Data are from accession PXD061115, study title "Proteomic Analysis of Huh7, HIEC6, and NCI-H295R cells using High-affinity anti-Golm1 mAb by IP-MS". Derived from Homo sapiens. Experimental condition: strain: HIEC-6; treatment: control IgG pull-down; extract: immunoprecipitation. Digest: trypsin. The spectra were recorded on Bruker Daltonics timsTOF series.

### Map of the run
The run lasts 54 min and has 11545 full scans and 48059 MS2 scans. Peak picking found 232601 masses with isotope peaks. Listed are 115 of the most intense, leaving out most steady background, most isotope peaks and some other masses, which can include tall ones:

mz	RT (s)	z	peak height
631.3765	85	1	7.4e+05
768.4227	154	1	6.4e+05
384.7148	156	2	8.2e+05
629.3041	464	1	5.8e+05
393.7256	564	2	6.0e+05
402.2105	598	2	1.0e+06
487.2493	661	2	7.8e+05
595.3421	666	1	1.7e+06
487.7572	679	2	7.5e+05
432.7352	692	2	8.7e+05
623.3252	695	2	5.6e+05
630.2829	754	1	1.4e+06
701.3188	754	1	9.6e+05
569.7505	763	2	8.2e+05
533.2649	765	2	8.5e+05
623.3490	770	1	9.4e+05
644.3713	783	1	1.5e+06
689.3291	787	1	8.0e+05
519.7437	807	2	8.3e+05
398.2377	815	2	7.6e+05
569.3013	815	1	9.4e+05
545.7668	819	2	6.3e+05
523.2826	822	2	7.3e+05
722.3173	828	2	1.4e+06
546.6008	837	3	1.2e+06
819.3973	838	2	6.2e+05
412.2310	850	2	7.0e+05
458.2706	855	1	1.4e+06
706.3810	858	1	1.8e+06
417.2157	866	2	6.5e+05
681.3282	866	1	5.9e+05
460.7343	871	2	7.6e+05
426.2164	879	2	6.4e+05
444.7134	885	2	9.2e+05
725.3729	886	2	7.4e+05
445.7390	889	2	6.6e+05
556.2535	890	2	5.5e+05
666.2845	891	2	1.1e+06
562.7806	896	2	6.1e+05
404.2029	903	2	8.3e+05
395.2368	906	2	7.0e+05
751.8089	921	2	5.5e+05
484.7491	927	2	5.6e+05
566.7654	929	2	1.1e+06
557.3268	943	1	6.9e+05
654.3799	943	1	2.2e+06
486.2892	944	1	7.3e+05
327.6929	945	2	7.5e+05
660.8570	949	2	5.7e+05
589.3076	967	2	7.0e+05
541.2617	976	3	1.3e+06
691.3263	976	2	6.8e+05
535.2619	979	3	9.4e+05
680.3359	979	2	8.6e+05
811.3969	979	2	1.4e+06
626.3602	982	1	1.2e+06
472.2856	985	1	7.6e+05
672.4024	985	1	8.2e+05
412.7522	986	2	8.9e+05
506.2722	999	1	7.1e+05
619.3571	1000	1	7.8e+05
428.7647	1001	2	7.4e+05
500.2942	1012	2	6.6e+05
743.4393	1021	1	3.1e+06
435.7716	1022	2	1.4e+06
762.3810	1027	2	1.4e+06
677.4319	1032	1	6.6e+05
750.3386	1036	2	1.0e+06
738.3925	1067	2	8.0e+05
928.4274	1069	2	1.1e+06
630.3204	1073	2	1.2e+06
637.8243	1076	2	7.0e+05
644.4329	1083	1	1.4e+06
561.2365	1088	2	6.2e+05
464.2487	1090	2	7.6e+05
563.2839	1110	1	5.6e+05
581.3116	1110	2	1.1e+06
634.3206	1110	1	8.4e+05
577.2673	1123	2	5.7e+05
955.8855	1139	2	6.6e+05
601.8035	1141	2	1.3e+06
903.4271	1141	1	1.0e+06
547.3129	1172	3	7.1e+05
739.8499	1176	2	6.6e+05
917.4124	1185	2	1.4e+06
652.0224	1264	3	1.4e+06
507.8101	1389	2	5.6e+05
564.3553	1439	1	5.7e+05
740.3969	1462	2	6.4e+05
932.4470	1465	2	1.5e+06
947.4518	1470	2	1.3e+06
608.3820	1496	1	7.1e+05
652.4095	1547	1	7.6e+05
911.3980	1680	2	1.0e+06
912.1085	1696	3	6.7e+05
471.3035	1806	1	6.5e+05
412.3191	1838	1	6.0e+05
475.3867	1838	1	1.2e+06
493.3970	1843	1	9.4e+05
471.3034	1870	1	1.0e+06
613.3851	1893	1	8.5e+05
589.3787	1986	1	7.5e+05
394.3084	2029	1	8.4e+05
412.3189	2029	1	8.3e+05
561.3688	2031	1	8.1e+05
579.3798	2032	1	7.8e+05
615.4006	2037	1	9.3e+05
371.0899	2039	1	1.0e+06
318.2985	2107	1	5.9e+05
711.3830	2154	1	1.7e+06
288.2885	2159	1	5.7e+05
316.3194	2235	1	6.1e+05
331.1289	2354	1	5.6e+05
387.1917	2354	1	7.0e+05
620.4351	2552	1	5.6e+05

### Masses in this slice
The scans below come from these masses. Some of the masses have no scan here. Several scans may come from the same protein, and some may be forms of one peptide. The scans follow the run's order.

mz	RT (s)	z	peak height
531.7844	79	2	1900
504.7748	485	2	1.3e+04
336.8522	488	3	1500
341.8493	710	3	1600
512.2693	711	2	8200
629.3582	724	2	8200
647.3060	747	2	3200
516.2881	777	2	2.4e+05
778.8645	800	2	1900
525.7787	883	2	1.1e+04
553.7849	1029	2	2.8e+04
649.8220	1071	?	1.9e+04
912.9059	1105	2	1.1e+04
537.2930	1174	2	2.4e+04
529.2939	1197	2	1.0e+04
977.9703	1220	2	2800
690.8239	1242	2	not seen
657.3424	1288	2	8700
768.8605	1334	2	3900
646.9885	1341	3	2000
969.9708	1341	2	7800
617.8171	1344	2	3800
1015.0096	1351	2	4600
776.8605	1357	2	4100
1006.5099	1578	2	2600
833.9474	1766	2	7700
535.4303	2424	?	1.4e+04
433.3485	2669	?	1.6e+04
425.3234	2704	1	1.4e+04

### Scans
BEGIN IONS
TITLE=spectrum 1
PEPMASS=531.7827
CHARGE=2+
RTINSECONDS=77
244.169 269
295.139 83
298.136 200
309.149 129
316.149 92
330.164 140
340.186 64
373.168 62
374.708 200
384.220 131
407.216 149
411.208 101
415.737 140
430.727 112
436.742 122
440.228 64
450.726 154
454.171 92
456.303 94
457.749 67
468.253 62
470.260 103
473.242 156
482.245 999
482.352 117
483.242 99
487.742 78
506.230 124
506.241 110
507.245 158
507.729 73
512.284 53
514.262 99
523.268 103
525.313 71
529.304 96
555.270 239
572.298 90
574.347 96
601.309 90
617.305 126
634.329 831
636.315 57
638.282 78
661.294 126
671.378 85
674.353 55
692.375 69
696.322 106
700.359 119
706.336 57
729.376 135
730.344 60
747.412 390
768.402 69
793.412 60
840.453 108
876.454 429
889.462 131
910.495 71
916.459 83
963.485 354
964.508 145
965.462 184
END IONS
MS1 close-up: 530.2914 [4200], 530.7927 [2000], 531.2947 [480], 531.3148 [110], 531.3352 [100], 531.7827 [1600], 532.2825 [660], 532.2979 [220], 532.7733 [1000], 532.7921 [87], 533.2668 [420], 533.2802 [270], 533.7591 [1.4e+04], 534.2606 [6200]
Top candidate: VSELKNNMK (near certain, 99%)
From: Golgin subfamily A member 3 (GOLGA3, Q08378)
Marked peaks: {"b3-18": 298.136, "b3": 316.149, "SEL internal": 330.164, "y8-18^2": 473.242, "y8^2": 482.245, "y4": 506.241, "precursor-17^2": 523.268, "y5-17": 617.305, "y5": 634.329, "b6": 671.378, "y6": 747.412, "y7": 876.454, "b8": 916.459, "y8": 963.485}

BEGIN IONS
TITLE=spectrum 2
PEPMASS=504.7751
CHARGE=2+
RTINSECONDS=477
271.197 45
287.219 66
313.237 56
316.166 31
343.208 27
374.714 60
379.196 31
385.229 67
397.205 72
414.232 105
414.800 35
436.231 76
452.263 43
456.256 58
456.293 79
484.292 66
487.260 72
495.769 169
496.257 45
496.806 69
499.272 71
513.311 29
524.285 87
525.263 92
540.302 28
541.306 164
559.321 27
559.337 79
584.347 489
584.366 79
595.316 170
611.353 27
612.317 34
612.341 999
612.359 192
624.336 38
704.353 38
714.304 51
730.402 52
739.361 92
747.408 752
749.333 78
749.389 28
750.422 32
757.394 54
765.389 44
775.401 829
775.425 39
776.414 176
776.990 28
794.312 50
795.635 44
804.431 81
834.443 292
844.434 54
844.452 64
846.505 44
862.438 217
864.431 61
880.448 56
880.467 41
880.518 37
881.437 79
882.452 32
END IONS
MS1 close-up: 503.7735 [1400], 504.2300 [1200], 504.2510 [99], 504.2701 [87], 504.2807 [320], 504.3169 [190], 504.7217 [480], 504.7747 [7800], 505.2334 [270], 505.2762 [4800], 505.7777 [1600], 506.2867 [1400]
Top candidate: LRDVGAYSK (near certain, 99%)
From: Plectin (PLEC, Q15149)
Marked peaks: {"y3-18": 379.196, "y3": 397.205, "a4": 456.293, "b4": 484.292, "precursor-18^2": 495.769, "precursor-17^2": 496.257, "a5": 513.311, "b5-17": 524.285, "y5": 525.263, "b5": 541.306, "a6": 584.347, "b6-17": 595.316, "b6": 612.341, "y6": 624.336, "y7": 739.361, "a7": 747.408, "b7-18": 757.394, "b7": 775.401, "a8": 834.443, "b8-18": 844.434, "b8": 862.438}

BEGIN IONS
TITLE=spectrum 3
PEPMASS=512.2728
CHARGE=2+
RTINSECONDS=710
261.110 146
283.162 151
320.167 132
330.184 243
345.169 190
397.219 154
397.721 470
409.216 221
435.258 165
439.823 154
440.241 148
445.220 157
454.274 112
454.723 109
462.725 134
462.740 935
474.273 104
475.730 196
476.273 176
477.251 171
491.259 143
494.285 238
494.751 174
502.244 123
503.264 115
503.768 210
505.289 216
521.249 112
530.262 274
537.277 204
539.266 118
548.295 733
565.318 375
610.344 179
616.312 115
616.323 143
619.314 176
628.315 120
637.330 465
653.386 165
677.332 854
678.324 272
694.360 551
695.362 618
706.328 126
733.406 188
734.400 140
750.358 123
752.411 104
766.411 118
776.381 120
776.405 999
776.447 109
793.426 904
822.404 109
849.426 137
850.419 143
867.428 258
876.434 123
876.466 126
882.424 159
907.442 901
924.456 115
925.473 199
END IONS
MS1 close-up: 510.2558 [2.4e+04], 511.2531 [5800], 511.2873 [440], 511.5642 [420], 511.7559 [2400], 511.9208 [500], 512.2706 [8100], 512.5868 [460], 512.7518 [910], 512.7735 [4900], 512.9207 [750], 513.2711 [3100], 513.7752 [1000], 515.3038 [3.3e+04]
Top candidate: VMVEAYRR (near certain, 99%)
From: Golgin subfamily A member 3 (GOLGA3, Q08378)
Marked peaks: {"y4^2": 283.162, "b3": 330.184, "y6^2": 397.219, "y7^2": 462.740, "y3-18": 476.273, "y3-17": 477.251, "y3": 494.285, "precursor-18^2": 503.264, "b5": 530.262, "y4-17": 548.295, "y4": 565.318, "y5-17": 677.332, "y5": 694.360, "y6-17": 776.405, "y6": 793.426, "b7": 849.426, "y7-17": 907.442}

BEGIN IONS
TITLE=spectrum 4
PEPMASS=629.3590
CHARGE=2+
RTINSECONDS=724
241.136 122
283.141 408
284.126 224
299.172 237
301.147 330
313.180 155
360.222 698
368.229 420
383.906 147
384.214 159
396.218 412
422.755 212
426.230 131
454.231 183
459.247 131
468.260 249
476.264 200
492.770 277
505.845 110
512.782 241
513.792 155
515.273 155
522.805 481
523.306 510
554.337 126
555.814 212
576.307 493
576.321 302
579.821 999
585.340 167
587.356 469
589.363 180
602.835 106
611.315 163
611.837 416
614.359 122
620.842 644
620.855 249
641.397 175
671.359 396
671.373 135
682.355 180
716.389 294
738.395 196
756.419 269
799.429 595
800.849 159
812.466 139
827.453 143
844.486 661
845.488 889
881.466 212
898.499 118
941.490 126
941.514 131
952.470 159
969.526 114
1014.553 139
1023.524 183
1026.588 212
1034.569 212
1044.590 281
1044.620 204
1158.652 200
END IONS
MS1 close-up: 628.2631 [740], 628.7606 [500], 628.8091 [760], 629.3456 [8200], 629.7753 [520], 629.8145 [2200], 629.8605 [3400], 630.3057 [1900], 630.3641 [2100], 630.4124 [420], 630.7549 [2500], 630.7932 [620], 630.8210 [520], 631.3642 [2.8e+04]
Top candidate: VNSLKEQVAAAK (near certain, 99%)
From: Golgin subfamily A member 3 (GOLGA3, Q08378)
Marked peaks: {"b3-18": 283.141, "b3-17": 284.126, "QVA internal": 299.172, "b3": 301.147, "y4": 360.222, "b4-18": 396.218, "y8^2": 422.755, "b9-18^2": 476.264, "y10-18^2": 513.792, "y10^2": 522.805, "y10^2 iso1": 523.306, "y11^2": 579.821, "y6": 587.356, "precursor-17^2": 620.842, "b6": 671.373, "y7": 716.389, "b7": 799.429, "y8-17": 827.453, "y8": 844.486, "b8-17": 881.466, "b8": 898.499, "b9": 969.526, "y10-18": 1026.588, "y10": 1044.590, "y11": 1158.652}

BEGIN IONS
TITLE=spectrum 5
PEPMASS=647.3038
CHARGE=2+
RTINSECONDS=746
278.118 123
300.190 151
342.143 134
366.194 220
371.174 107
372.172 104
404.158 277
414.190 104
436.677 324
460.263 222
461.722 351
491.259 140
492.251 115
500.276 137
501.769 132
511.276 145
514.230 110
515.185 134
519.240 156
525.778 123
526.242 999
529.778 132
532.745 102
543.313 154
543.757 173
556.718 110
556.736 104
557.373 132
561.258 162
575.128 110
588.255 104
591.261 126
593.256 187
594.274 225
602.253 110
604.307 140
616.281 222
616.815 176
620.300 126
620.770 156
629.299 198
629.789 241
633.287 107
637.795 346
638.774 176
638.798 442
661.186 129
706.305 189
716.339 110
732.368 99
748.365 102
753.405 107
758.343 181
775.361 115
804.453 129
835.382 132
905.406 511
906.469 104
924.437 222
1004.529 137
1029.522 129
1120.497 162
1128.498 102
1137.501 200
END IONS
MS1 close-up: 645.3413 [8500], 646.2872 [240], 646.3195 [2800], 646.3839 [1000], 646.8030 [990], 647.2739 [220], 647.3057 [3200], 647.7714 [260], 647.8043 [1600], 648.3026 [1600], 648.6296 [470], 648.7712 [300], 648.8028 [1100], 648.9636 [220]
Top candidate: LEEFEGERER (very likely, 90%)
From: Golgin subfamily A member 3 (GOLGA3, Q08378)
Marked peaks: {"b3": 372.172, "y3": 460.263, "y7^2": 461.722, "b4": 519.240, "y8^2": 526.242, "y5-17": 629.299, "precursor-17^2": 638.798, "y6-17": 758.343, "y6": 775.361, "y7-17": 905.406}

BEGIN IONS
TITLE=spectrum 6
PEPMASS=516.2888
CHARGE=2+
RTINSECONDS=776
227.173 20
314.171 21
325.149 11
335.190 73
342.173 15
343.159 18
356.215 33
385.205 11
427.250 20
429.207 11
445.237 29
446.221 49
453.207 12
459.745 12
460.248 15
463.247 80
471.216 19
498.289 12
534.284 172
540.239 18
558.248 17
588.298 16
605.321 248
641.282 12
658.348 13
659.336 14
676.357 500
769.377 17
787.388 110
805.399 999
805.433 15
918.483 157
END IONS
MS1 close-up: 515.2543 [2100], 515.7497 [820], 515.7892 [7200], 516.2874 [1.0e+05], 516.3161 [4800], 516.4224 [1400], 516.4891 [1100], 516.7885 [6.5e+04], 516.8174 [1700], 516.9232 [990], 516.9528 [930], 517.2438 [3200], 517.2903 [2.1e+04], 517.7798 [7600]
Top candidate: LLEAAAQSTK (near certain, 99%)
From: Plectin (PLEC, Q15149)
Marked peaks: {"b2": 227.173, "LEA internal": 314.171, "y3": 335.190, "AAAQ internal": 342.173, "EAAA internal": 343.159, "b3": 356.215, "LEAA internal": 385.205, "b4": 427.250, "y4-18": 445.237, "y4-17": 446.221, "y9^2": 459.745, "y4": 463.247, "b5": 498.289, "y5": 534.284, "y6-17": 588.298, "y6": 605.321, "y7-18": 658.348, "y7-17": 659.336, "y7": 676.357, "y8-18": 787.388, "y8": 805.399, "y9": 918.483}

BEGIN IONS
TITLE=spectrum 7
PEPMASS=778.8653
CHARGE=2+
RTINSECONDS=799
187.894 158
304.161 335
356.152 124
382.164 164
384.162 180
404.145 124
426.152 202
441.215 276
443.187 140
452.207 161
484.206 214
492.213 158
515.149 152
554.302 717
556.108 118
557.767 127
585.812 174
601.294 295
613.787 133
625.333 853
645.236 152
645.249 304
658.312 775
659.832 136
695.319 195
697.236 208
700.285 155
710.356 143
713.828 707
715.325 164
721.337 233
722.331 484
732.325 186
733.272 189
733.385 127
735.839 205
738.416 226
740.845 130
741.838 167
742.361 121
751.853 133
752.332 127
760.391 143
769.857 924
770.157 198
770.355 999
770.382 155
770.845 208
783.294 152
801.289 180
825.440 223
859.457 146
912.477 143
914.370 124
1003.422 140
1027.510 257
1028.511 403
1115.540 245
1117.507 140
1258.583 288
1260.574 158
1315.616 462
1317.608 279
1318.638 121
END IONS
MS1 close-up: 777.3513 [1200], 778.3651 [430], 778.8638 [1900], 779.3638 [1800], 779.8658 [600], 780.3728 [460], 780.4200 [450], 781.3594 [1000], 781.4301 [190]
Top candidate: [+42.0106]-AQGGSSDSSLALHER (very likely, 90%)
From: Golgin subfamily A member 3 (GOLGA3, Q08378)
Marked peaks: {"y2": 304.161, "b4": 356.152, "b5-17": 426.152, "y3": 441.215, "b5": 443.187, "y4": 554.302, "y10^2": 557.767, "y11^2": 601.294, "y5": 625.333, "b7": 645.249, "y13^2": 658.312, "y14-17^2": 713.828, "y14^2": 722.331, "y6": 738.416, "precursor-18^2": 769.857, "precursor-17^2": 770.355, "b9-18": 801.289, "y7": 825.440, "y8": 912.477, "b10-18": 914.370, "b11": 1003.422, "y9": 1027.510, "y12": 1258.583, "y13": 1315.616}

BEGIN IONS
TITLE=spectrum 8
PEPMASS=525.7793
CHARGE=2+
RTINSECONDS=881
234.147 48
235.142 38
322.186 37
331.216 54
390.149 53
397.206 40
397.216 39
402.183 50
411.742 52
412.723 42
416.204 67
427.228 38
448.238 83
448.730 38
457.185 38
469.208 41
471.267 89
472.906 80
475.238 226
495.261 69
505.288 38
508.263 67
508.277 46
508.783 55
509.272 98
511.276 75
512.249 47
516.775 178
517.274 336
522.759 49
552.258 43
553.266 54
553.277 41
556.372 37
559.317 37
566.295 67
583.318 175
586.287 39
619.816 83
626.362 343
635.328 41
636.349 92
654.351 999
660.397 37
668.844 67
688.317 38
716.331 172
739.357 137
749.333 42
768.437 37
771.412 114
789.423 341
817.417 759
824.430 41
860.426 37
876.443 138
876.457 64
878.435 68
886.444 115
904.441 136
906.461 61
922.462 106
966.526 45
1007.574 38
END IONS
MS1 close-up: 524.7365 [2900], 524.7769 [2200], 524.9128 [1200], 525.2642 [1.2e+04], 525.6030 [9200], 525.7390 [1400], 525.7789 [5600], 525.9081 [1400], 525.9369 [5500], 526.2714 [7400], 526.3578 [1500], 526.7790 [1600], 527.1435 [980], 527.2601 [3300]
Relative to scan 2, the neutral mass is about 42.01 Da heavier. The peaks in common include scan 2's y3 and y7. Shifted by that mass: that scan's b5 to 583.318, b6 to 654.351, b7 to 817.417, b8 to 904.441.
Top candidate: [+42.0106]-LRDVGAYSK (very likely, 85%)
From: Plectin (PLEC, Q15149)
Marked peaks: {"y2": 234.147, "y3": 397.206, "b3": 427.228, "y8^2": 448.238, "b4-17": 509.272, "precursor-18^2": 516.775, "precursor-17^2": 517.274, "b5-17": 566.295, "b5": 583.318, "a6": 626.362, "b6-18": 636.349, "b6": 654.351, "y7": 739.357, "a7": 789.423, "b7": 817.417, "a8": 876.457, "y8-17": 878.435, "b8-18": 886.444, "b8": 904.441}

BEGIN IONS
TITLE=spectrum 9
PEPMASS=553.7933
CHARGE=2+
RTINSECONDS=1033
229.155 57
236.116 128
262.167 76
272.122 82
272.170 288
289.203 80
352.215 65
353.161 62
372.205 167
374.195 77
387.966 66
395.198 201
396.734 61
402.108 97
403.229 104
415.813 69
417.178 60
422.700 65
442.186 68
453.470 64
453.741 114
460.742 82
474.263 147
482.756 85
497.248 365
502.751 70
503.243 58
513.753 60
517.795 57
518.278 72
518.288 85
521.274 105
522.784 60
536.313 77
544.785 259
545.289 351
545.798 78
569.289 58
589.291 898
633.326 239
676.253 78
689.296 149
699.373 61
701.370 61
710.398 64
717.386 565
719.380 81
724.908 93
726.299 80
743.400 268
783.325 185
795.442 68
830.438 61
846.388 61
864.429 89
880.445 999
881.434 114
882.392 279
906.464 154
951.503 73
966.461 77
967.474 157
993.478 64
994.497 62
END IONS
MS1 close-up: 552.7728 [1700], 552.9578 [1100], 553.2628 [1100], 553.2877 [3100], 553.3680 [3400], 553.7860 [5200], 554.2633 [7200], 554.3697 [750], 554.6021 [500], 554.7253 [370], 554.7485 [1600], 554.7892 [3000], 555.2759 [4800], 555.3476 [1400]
Top candidate: unassigned

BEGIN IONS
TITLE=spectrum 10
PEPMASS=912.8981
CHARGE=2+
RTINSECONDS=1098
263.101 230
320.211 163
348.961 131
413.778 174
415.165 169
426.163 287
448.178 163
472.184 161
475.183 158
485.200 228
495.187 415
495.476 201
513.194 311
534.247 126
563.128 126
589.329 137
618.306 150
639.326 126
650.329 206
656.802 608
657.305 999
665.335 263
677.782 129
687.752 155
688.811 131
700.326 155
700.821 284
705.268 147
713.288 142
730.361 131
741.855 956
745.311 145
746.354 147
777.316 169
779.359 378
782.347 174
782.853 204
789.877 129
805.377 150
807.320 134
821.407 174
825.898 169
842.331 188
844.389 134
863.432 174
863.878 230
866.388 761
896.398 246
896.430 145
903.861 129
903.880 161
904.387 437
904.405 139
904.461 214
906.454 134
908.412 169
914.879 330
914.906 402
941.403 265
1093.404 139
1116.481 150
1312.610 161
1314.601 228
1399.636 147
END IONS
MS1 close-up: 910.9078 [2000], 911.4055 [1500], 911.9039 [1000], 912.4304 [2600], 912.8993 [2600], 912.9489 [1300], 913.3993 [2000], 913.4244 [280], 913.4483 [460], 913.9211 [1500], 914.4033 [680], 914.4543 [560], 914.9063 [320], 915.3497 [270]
Top candidate: [+42.0106]-GYYSPYSVSGSGSTAGSR (toss-up, 40%)
From: Plectin (PLEC, Q15149), if the peptide is right
Marked peaks: {"b2": 263.101, "b3": 426.163, "a4": 485.200, "b4-18": 495.187, "b4": 513.194, "y14^2": 656.802, "y15^2": 700.326, "y9": 779.359, "b7-18": 842.331, "y10": 866.388, "precursor-17^2": 904.387, "b8-18": 941.403, "y14": 1312.610, "y15": 1399.636}

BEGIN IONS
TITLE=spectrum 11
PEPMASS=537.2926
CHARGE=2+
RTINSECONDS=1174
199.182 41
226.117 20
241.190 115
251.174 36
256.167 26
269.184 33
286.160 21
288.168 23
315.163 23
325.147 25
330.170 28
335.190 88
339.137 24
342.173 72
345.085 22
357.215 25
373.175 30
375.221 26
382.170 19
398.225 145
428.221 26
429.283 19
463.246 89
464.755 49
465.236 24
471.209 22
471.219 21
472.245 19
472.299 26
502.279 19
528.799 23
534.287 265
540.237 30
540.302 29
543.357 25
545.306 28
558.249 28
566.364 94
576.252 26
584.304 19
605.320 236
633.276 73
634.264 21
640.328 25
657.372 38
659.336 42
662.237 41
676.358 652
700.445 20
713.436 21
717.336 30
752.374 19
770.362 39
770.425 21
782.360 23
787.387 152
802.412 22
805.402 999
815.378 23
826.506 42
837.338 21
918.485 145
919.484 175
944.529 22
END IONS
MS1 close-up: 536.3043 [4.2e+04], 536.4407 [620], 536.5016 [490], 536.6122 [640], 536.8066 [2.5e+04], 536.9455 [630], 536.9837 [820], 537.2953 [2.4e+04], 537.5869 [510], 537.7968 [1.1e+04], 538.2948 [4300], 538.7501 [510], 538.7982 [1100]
Compared with scan 6, the neutral mass is about 42.01 Da heavier. The peaks in common include that scan's y3, y4, y5, y6, y7, y8 and y9. Shifted by that mass: scan 6's b2 to 269.184, b3 to 398.225, b5 to 540.302.
Top candidate: [+42.0106]-LLEAAAQSTK (very likely, 85%)
From: Plectin (PLEC, Q15149)
Marked peaks: {"a2": 241.190, "b2-18": 251.174, "b2": 269.184, "y7-17^2": 330.170, "y3": 335.190, "AAAQ internal": 342.173, "b3": 398.225, "y4": 463.246, "y5": 534.287, "b5": 540.302, "y6": 605.320, "y7-17": 659.336, "y7": 676.358, "y8-18": 787.387, "y8": 805.402, "y9": 918.485}

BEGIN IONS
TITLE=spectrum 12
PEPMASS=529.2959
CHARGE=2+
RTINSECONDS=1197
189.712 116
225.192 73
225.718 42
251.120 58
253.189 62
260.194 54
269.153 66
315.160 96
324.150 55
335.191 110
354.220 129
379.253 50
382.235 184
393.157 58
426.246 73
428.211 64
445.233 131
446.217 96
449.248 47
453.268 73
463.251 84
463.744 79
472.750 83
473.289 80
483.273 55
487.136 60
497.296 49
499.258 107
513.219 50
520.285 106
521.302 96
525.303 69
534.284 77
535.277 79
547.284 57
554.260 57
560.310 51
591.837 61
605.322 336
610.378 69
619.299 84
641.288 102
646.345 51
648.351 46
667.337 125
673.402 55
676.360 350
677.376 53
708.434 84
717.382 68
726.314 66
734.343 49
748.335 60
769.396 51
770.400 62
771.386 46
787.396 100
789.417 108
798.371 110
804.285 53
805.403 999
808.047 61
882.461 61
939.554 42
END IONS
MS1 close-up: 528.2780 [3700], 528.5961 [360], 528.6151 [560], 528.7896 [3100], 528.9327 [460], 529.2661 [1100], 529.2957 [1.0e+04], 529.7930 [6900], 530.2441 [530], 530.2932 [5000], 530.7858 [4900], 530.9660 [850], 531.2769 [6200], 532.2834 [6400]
Relative to scan 6, the neutral mass is about 26.01 Da heavier. Recurring here: that scan's y3, y4, y5, y6, y7 and y8. Shifted by that mass: scan 6's b2 to 253.189, b3 to 382.235, b4 to 453.268.
Top candidate: [+26.0157]-LLEAAAQSTK (very likely, 85%)
From: Plectin (PLEC, Q15149)
Marked peaks: {"a2": 225.192, "b2": 253.189, "y3": 335.191, "b3": 382.235, "y4-18": 445.233, "y4-17": 446.217, "b4": 453.268, "y4": 463.251, "precursor-18^2": 520.285, "y5": 534.284, "y6": 605.322, "y7": 676.360, "y8-18": 787.396, "y8": 805.403}

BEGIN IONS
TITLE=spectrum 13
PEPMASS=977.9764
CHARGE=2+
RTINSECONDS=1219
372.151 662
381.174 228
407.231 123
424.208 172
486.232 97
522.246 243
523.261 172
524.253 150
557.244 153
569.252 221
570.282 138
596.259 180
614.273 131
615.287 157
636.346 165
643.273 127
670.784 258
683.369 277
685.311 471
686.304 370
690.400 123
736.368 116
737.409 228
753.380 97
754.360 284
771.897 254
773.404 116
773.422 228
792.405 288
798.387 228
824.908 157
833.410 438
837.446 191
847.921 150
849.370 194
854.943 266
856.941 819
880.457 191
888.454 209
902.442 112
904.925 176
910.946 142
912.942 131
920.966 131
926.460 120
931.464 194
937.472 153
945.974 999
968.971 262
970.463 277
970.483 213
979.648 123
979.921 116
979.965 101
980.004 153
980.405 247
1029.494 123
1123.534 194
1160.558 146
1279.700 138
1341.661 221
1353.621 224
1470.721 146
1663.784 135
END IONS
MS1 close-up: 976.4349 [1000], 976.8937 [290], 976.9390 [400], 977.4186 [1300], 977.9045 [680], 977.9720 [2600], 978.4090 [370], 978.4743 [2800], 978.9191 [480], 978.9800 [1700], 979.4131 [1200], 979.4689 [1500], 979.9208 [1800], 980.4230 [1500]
Top candidate: DQQLEALQQEHLDLM[+15.9949]K (near certain, 99%)
From: Golgin subfamily A member 3 (GOLGA3, Q08378)
Marked peaks: {"b3": 372.151, "y3": 407.231, "y9-18^2": 570.282, "b5-18": 596.259, "b5": 614.273, "b6": 685.311, "y13^2": 792.405, "b7": 798.387, "y7-64": 837.446, "y14-17^2": 847.921, "b15^2": 904.925, "b8": 926.460, "precursor-64^2": 945.974, "precursor-18^2": 968.971, "y8": 1029.494, "y11": 1341.661, "y12": 1470.721}

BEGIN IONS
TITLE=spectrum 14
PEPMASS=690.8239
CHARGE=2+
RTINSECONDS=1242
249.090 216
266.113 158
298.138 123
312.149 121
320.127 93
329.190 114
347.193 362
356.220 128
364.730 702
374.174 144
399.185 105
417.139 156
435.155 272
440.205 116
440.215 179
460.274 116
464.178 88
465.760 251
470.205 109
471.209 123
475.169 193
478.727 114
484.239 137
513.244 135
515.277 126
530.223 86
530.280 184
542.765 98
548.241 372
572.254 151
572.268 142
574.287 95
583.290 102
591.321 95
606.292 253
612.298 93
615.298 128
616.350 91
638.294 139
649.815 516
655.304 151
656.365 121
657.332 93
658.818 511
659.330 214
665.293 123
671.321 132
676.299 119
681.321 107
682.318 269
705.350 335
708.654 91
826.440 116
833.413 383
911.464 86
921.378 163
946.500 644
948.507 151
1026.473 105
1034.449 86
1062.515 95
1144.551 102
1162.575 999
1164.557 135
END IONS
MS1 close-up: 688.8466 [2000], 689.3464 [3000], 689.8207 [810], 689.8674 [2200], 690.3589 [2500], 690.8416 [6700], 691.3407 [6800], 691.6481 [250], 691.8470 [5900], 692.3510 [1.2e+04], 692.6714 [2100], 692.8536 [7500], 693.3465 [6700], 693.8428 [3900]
Top candidate: AM[+15.9949]TDLQNMLEAK (near certain, 99%)
From: Golgin subfamily A member 3 (GOLGA3, Q08378)
Marked peaks: {"b3": 320.127, "y3": 347.193, "MLE internal": 374.174, "b4-18": 417.139, "b4": 435.155, "y4": 460.274, "b5-64": 484.239, "b5-18": 530.223, "b5": 548.241, "y5-17": 574.287, "y5": 591.321, "b6-64": 612.298, "y11^2": 655.304, "b6": 676.299, "precursor-17^2": 682.318, "y6": 705.350, "y7": 833.413, "b8": 921.378, "y8": 946.500, "b9": 1034.449, "y10-18": 1144.551, "y10": 1162.575}

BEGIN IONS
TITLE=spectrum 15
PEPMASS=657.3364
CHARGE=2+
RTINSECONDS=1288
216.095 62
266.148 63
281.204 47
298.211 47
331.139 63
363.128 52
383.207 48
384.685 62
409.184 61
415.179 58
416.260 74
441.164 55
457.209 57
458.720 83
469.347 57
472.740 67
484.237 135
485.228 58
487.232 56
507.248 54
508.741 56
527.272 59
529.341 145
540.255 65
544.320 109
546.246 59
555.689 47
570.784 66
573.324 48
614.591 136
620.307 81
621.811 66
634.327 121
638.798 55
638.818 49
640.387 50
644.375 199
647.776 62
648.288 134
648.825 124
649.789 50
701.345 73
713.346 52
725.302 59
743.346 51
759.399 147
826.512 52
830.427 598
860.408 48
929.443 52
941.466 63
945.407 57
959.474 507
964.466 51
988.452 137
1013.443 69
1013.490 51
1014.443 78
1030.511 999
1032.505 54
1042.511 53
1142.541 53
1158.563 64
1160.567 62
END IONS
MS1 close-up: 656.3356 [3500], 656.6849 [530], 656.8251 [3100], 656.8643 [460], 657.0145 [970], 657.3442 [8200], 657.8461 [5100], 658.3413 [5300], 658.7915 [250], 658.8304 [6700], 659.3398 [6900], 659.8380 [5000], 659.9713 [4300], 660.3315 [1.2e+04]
Top candidate: [+42.0106]-LQAEADDLQIR (very likely, 90%)
From: Golgin subfamily A member 3 (GOLGA3, Q08378)
Marked peaks: {"b2-18": 266.148, "ADDL internal": 415.179, "y3": 416.260, "b4": 484.237, "y9-17^2": 507.248, "y4": 529.341, "y10-18^2": 570.784, "y5": 644.375, "precursor-17^2": 648.825, "y6": 759.399, "y7": 830.427, "y8-18": 941.466, "y8": 959.474, "y9-17": 1013.490, "y9": 1030.511, "y10": 1158.563}

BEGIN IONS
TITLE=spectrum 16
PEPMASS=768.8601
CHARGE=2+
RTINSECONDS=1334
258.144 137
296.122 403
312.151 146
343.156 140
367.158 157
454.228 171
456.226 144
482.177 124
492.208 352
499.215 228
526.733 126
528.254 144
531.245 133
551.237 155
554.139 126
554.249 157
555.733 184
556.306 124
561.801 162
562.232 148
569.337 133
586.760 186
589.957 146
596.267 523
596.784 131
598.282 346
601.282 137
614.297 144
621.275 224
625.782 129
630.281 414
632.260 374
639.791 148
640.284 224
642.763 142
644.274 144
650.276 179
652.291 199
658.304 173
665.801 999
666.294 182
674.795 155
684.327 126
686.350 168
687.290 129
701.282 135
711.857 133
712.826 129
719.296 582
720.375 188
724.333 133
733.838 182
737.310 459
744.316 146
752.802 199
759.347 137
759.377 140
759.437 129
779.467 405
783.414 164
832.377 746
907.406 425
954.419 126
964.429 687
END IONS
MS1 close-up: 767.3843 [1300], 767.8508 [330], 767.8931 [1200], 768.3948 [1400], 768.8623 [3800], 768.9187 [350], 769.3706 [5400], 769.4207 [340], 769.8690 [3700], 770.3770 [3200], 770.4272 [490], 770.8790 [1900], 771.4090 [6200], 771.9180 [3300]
Top candidate: [+26.0157]-YASGSSASLGGPESAVA (toss-up, 40%)
From: Plectin (PLEC, Q15149), if the peptide is right
Marked peaks: {"SLG internal": 258.144, "b5": 492.208, "b7-18": 632.260, "b7": 650.276, "b8-18": 719.296, "b8": 737.310, "b9-18": 832.377, "b10": 907.406, "b11": 964.429}

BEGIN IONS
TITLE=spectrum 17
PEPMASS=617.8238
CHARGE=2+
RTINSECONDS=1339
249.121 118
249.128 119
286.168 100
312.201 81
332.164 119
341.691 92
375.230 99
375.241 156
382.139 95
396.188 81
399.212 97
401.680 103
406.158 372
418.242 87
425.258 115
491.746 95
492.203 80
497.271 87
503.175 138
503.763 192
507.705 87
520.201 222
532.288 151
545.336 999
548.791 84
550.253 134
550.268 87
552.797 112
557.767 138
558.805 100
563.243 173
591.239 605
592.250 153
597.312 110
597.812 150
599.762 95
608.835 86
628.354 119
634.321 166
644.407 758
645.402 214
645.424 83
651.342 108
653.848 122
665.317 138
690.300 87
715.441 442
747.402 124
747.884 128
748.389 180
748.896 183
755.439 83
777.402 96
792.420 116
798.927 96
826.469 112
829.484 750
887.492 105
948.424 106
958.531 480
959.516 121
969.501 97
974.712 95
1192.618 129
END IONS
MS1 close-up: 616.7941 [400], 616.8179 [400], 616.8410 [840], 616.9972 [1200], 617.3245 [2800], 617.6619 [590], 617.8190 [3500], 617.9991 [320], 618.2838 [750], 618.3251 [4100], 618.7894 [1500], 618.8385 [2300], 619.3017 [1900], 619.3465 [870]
Top candidate: [+42.0106]-AYENAVGILSR (very likely, 90%)
From: Golgin subfamily A member 3 (GOLGA3, Q08378)
Marked peaks: {"a2": 249.121, "y3": 375.230, "b3": 406.158, "a4": 492.203, "b4-17": 503.175, "b4": 520.201, "y5": 545.336, "a5": 563.243, "b5": 591.239, "y6": 644.407, "b6": 690.300, "y7": 715.441, "y8": 829.484, "y9": 958.531}

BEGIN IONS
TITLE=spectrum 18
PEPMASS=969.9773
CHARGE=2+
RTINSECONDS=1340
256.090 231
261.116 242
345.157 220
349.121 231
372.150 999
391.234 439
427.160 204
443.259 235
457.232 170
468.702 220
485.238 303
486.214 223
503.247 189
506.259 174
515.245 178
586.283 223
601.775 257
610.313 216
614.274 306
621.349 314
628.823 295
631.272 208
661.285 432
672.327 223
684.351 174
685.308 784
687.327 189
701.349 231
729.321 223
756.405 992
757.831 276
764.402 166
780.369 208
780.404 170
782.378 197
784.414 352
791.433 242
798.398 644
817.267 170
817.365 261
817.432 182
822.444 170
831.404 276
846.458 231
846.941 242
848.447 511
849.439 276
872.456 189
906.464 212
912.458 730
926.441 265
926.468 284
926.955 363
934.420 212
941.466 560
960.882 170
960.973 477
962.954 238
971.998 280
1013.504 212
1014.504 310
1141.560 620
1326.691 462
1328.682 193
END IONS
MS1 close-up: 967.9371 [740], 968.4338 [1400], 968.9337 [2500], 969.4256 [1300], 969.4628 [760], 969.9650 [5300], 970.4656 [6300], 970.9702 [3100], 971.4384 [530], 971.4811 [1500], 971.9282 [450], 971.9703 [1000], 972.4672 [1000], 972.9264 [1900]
Relative to scan 13, the neutral mass is about 16.00 Da lighter. Shared peaks include that scan's b3, b5, b6, b7 and b8. Moved by the same mass, divided by the ion's charge: that scan's y3 to 391.234, y8 to 1013.504, y13^2 to 784.414.
Top candidate: DQQLEALQQEHLDLMK (near certain, 99%)
From: Golgin subfamily A member 3 (GOLGA3, Q08378)
Marked peaks: {"b3": 372.150, "y3": 391.234, "b4": 485.238, "y4": 506.259, "a5": 586.283, "b5": 614.274, "b6": 685.308, "y6": 756.405, "b7-18": 780.404, "y13^2": 784.414, "b7": 798.398, "b14^2": 831.404, "y14^2": 848.447, "y15^2": 912.458, "b8": 926.468, "precursor-18^2": 960.973, "y8": 1013.504, "y9": 1141.560}

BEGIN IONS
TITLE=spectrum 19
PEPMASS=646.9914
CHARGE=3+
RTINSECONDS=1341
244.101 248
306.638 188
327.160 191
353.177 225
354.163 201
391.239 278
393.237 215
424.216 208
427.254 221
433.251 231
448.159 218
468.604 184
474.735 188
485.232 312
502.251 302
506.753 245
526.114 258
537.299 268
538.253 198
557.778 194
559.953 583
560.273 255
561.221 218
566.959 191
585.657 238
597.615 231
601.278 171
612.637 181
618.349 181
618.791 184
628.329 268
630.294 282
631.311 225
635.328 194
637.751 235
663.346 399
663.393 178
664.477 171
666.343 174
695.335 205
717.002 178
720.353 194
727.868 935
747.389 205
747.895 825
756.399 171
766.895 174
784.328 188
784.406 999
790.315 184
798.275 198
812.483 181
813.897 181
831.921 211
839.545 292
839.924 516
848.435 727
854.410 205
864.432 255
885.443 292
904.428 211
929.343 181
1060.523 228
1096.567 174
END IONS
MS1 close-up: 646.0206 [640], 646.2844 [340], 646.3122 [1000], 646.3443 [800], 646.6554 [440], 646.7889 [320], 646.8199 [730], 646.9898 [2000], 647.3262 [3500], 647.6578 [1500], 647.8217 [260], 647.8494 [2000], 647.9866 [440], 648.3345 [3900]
The same neutral mass as scan 18, at another charge and at about the same time. Recurring here: that scan's b4, y3, y6, y13^2 and y14^2.
Top candidate: DQQLEALQQEHLDLMK (very likely, 90%)
From: Golgin subfamily A member 3 (GOLGA3, Q08378)
Marked peaks: {"y3": 391.239, "LEAL internal": 427.254, "b4": 485.232, "y11^2": 663.346, "y12^2": 727.868, "y6": 756.399, "y13^2": 784.406, "y14-17^2": 839.924, "y14^2": 848.435, "y7": 885.443}

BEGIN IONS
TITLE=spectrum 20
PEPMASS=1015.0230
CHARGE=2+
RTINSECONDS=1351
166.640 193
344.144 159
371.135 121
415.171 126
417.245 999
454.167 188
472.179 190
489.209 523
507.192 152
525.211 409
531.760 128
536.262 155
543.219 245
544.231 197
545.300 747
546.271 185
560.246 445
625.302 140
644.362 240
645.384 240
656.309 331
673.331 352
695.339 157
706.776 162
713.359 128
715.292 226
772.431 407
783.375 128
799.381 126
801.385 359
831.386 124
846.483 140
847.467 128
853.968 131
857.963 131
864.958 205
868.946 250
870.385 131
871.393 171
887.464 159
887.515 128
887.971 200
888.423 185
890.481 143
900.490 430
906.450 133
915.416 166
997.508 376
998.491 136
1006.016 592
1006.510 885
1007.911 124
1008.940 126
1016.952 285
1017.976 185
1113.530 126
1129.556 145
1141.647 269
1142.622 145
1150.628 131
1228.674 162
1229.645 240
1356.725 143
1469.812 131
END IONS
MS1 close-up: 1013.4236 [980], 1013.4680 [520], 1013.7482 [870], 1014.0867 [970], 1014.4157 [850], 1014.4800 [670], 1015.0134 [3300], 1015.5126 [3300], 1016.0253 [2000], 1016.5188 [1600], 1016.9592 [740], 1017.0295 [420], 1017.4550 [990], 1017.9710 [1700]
Top candidate: QQMTALQSQLQQVQLER (near certain, 99%)
From: Golgin subfamily A member 3 (GOLGA3, Q08378)
Marked peaks: {"b3-17": 371.135, "y3": 417.245, "b4-17": 472.179, "b4": 489.209, "b5-17": 543.219, "y4": 545.300, "b5": 560.246, "y5": 644.362, "b6-17": 656.309, "b6": 673.331, "y6": 772.431, "b7-18": 783.375, "b7": 801.385, "b8-17": 871.393, "b8": 888.423, "y7": 900.490, "b9-18": 998.491, "precursor-18^2": 1006.016, "precursor-17^2": 1006.510, "b10": 1129.556, "y9": 1141.647, "y10": 1228.674, "y11": 1356.725, "y12": 1469.812}

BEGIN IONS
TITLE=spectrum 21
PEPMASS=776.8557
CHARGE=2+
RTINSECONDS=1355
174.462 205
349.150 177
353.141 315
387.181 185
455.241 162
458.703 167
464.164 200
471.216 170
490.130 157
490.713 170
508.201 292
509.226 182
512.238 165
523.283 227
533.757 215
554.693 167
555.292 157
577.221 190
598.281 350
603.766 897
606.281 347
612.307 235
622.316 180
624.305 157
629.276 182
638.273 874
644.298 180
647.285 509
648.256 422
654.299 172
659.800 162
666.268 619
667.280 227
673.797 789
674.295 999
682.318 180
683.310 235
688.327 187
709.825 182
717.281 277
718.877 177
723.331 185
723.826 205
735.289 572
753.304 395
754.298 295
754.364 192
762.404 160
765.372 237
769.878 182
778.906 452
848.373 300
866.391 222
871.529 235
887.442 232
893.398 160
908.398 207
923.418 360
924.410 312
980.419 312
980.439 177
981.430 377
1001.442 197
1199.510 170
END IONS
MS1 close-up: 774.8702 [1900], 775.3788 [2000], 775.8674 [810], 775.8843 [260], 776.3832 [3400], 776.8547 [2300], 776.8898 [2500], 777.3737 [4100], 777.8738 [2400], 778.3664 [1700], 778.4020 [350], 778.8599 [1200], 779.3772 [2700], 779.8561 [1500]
Top candidate: not identified

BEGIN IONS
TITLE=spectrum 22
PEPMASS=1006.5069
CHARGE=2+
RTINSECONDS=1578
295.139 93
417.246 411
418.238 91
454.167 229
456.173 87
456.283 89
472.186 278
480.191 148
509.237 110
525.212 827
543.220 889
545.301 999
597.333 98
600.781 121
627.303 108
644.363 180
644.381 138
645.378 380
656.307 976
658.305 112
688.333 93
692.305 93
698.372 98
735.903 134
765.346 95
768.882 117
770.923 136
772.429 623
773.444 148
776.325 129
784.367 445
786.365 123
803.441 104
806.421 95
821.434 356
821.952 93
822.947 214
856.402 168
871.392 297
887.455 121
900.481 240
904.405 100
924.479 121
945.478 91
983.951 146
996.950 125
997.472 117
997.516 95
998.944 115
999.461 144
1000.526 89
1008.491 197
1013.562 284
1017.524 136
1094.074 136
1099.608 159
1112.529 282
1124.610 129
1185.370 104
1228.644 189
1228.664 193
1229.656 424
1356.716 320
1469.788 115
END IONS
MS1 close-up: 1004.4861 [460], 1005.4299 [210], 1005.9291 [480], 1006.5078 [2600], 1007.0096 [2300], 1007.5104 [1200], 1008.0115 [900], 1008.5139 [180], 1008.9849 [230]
Against scan 20, this peptide measures about 17.03 Da lighter. The peaks in common include that scan's y3, y4, y6, y7, y10, y11 and y12. Moved by the same mass: that scan's b4 to 472.186, b5 to 543.220, b6 to 656.307, b7 to 784.367, b8 to 871.392.
Top candidate: [-17.0265]-QQMTALQSQLQQVQLER (near certain, 99%)
From: Golgin subfamily A member 3 (GOLGA3, Q08378)
Marked peaks: {"y3": 417.246, "b4-18": 454.167, "b4": 472.186, "b5-18": 525.212, "b5": 543.220, "y4": 545.301, "y5": 644.381, "b6": 656.307, "y13^2": 770.923, "y6": 772.429, "b7": 784.367, "y14^2": 821.434, "b8": 871.392, "y7": 900.481, "precursor-18^2": 997.516, "b9": 999.461, "y8": 1013.562, "b10": 1112.529, "y9-17": 1124.610, "y10": 1228.664, "y11": 1356.716, "y12": 1469.788}

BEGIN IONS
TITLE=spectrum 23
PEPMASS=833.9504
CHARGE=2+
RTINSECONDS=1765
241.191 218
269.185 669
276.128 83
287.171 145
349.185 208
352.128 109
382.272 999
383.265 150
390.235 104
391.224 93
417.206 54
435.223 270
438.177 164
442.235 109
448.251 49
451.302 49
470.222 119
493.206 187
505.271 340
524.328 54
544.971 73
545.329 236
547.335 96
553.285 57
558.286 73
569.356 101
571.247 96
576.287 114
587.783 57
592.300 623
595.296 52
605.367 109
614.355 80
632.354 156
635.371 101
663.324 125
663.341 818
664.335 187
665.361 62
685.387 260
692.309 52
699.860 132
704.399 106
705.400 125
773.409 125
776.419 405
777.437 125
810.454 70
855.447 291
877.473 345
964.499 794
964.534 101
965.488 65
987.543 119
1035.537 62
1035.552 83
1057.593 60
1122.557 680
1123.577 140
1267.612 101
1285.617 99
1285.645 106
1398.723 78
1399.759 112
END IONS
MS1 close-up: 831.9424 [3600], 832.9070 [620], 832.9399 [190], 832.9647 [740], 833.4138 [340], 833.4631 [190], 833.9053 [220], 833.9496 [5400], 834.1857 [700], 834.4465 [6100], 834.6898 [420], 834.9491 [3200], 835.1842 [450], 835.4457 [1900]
Top candidate: [+42.0106]-LLIYSASTLASGVSSR (very likely, 85%)
Marked peaks: {"a2": 241.191, "b2": 269.185, "y3": 349.185, "b3": 382.272, "LIY internal": 390.235, "IYSA internal": 435.223, "y4": 448.251, "y5": 505.271, "b4": 545.329, "y12-17^2": 553.285, "y6": 592.300, "b5-18": 614.355, "b5": 632.354, "y7": 663.341, "b6-18": 685.387, "y14^2": 699.860, "y8": 776.419, "y9": 877.473, "y10": 964.499, "y11": 1035.537, "b10-18": 1057.593, "y12": 1122.557, "y13-18": 1267.612, "y13": 1285.645, "y14": 1398.723}

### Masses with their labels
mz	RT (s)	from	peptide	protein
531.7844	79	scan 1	VSELKNNMK	GOLGA3
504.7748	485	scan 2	LRDVGAYSK	PLEC
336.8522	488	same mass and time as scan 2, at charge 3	LRDVGAYSK	PLEC
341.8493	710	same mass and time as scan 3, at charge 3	VMVEAYRR	GOLGA3
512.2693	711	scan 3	VMVEAYRR	GOLGA3
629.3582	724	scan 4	VNSLKEQVAAAK	GOLGA3
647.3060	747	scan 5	LEEFEGERER	GOLGA3
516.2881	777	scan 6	LLEAAAQSTK	PLEC
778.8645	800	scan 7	[+42.0106]-AQGGSSDSSLALHER	GOLGA3
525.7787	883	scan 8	[+42.0106]-LRDVGAYSK	PLEC
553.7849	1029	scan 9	unknown	-
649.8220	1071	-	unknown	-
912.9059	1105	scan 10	[+42.0106]-GYYSPYSVSGSGSTAGSR (only a guess)	PLEC, if the peptide is right
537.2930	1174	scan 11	[+42.0106]-LLEAAAQSTK	PLEC
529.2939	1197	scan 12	[+26.0157]-LLEAAAQSTK	PLEC
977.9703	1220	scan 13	DQQLEALQQEHLDLM[+15.9949]K	GOLGA3
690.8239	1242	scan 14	AM[+15.9949]TDLQNMLEAK	GOLGA3
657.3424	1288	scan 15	[+42.0106]-LQAEADDLQIR	GOLGA3
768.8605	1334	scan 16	[+26.0157]-YASGSSASLGGPESAVA (only a guess)	PLEC, if the peptide is right
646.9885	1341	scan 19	DQQLEALQQEHLDLMK	GOLGA3
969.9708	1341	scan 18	DQQLEALQQEHLDLMK	GOLGA3
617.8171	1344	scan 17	[+42.0106]-AYENAVGILSR	GOLGA3
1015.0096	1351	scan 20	QQMTALQSQLQQVQLER	GOLGA3
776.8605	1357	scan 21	unknown	-
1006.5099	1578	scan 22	[-17.0265]-QQMTALQSQLQQVQLER	GOLGA3
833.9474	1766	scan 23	[+42.0106]-LLIYSASTLASGVSSR	-
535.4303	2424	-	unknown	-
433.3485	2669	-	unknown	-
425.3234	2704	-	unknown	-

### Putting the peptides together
- Scans 1, 3, 4, 5, 7, 13, 14, 15, 17, 18, 19, 20 and 22: 10 peptides of Golgin subfamily A member 3 (GOLGA3, Q08378). These scans cover residues 483-494, 538-554, 674-683, 709-724, 850-857, 998-1008, 1029-1043, 1188-1199, 1233-1243 and 1353-1361 of its 1498 residues.
- Scans 2, 6, 8, 11 and 12: 2 peptides of Plectin (PLEC, Q15149). These scans cover residues 4562-4570 and 4600-4609 of its 4684 residues. Scans 10 and 16 may belong here too.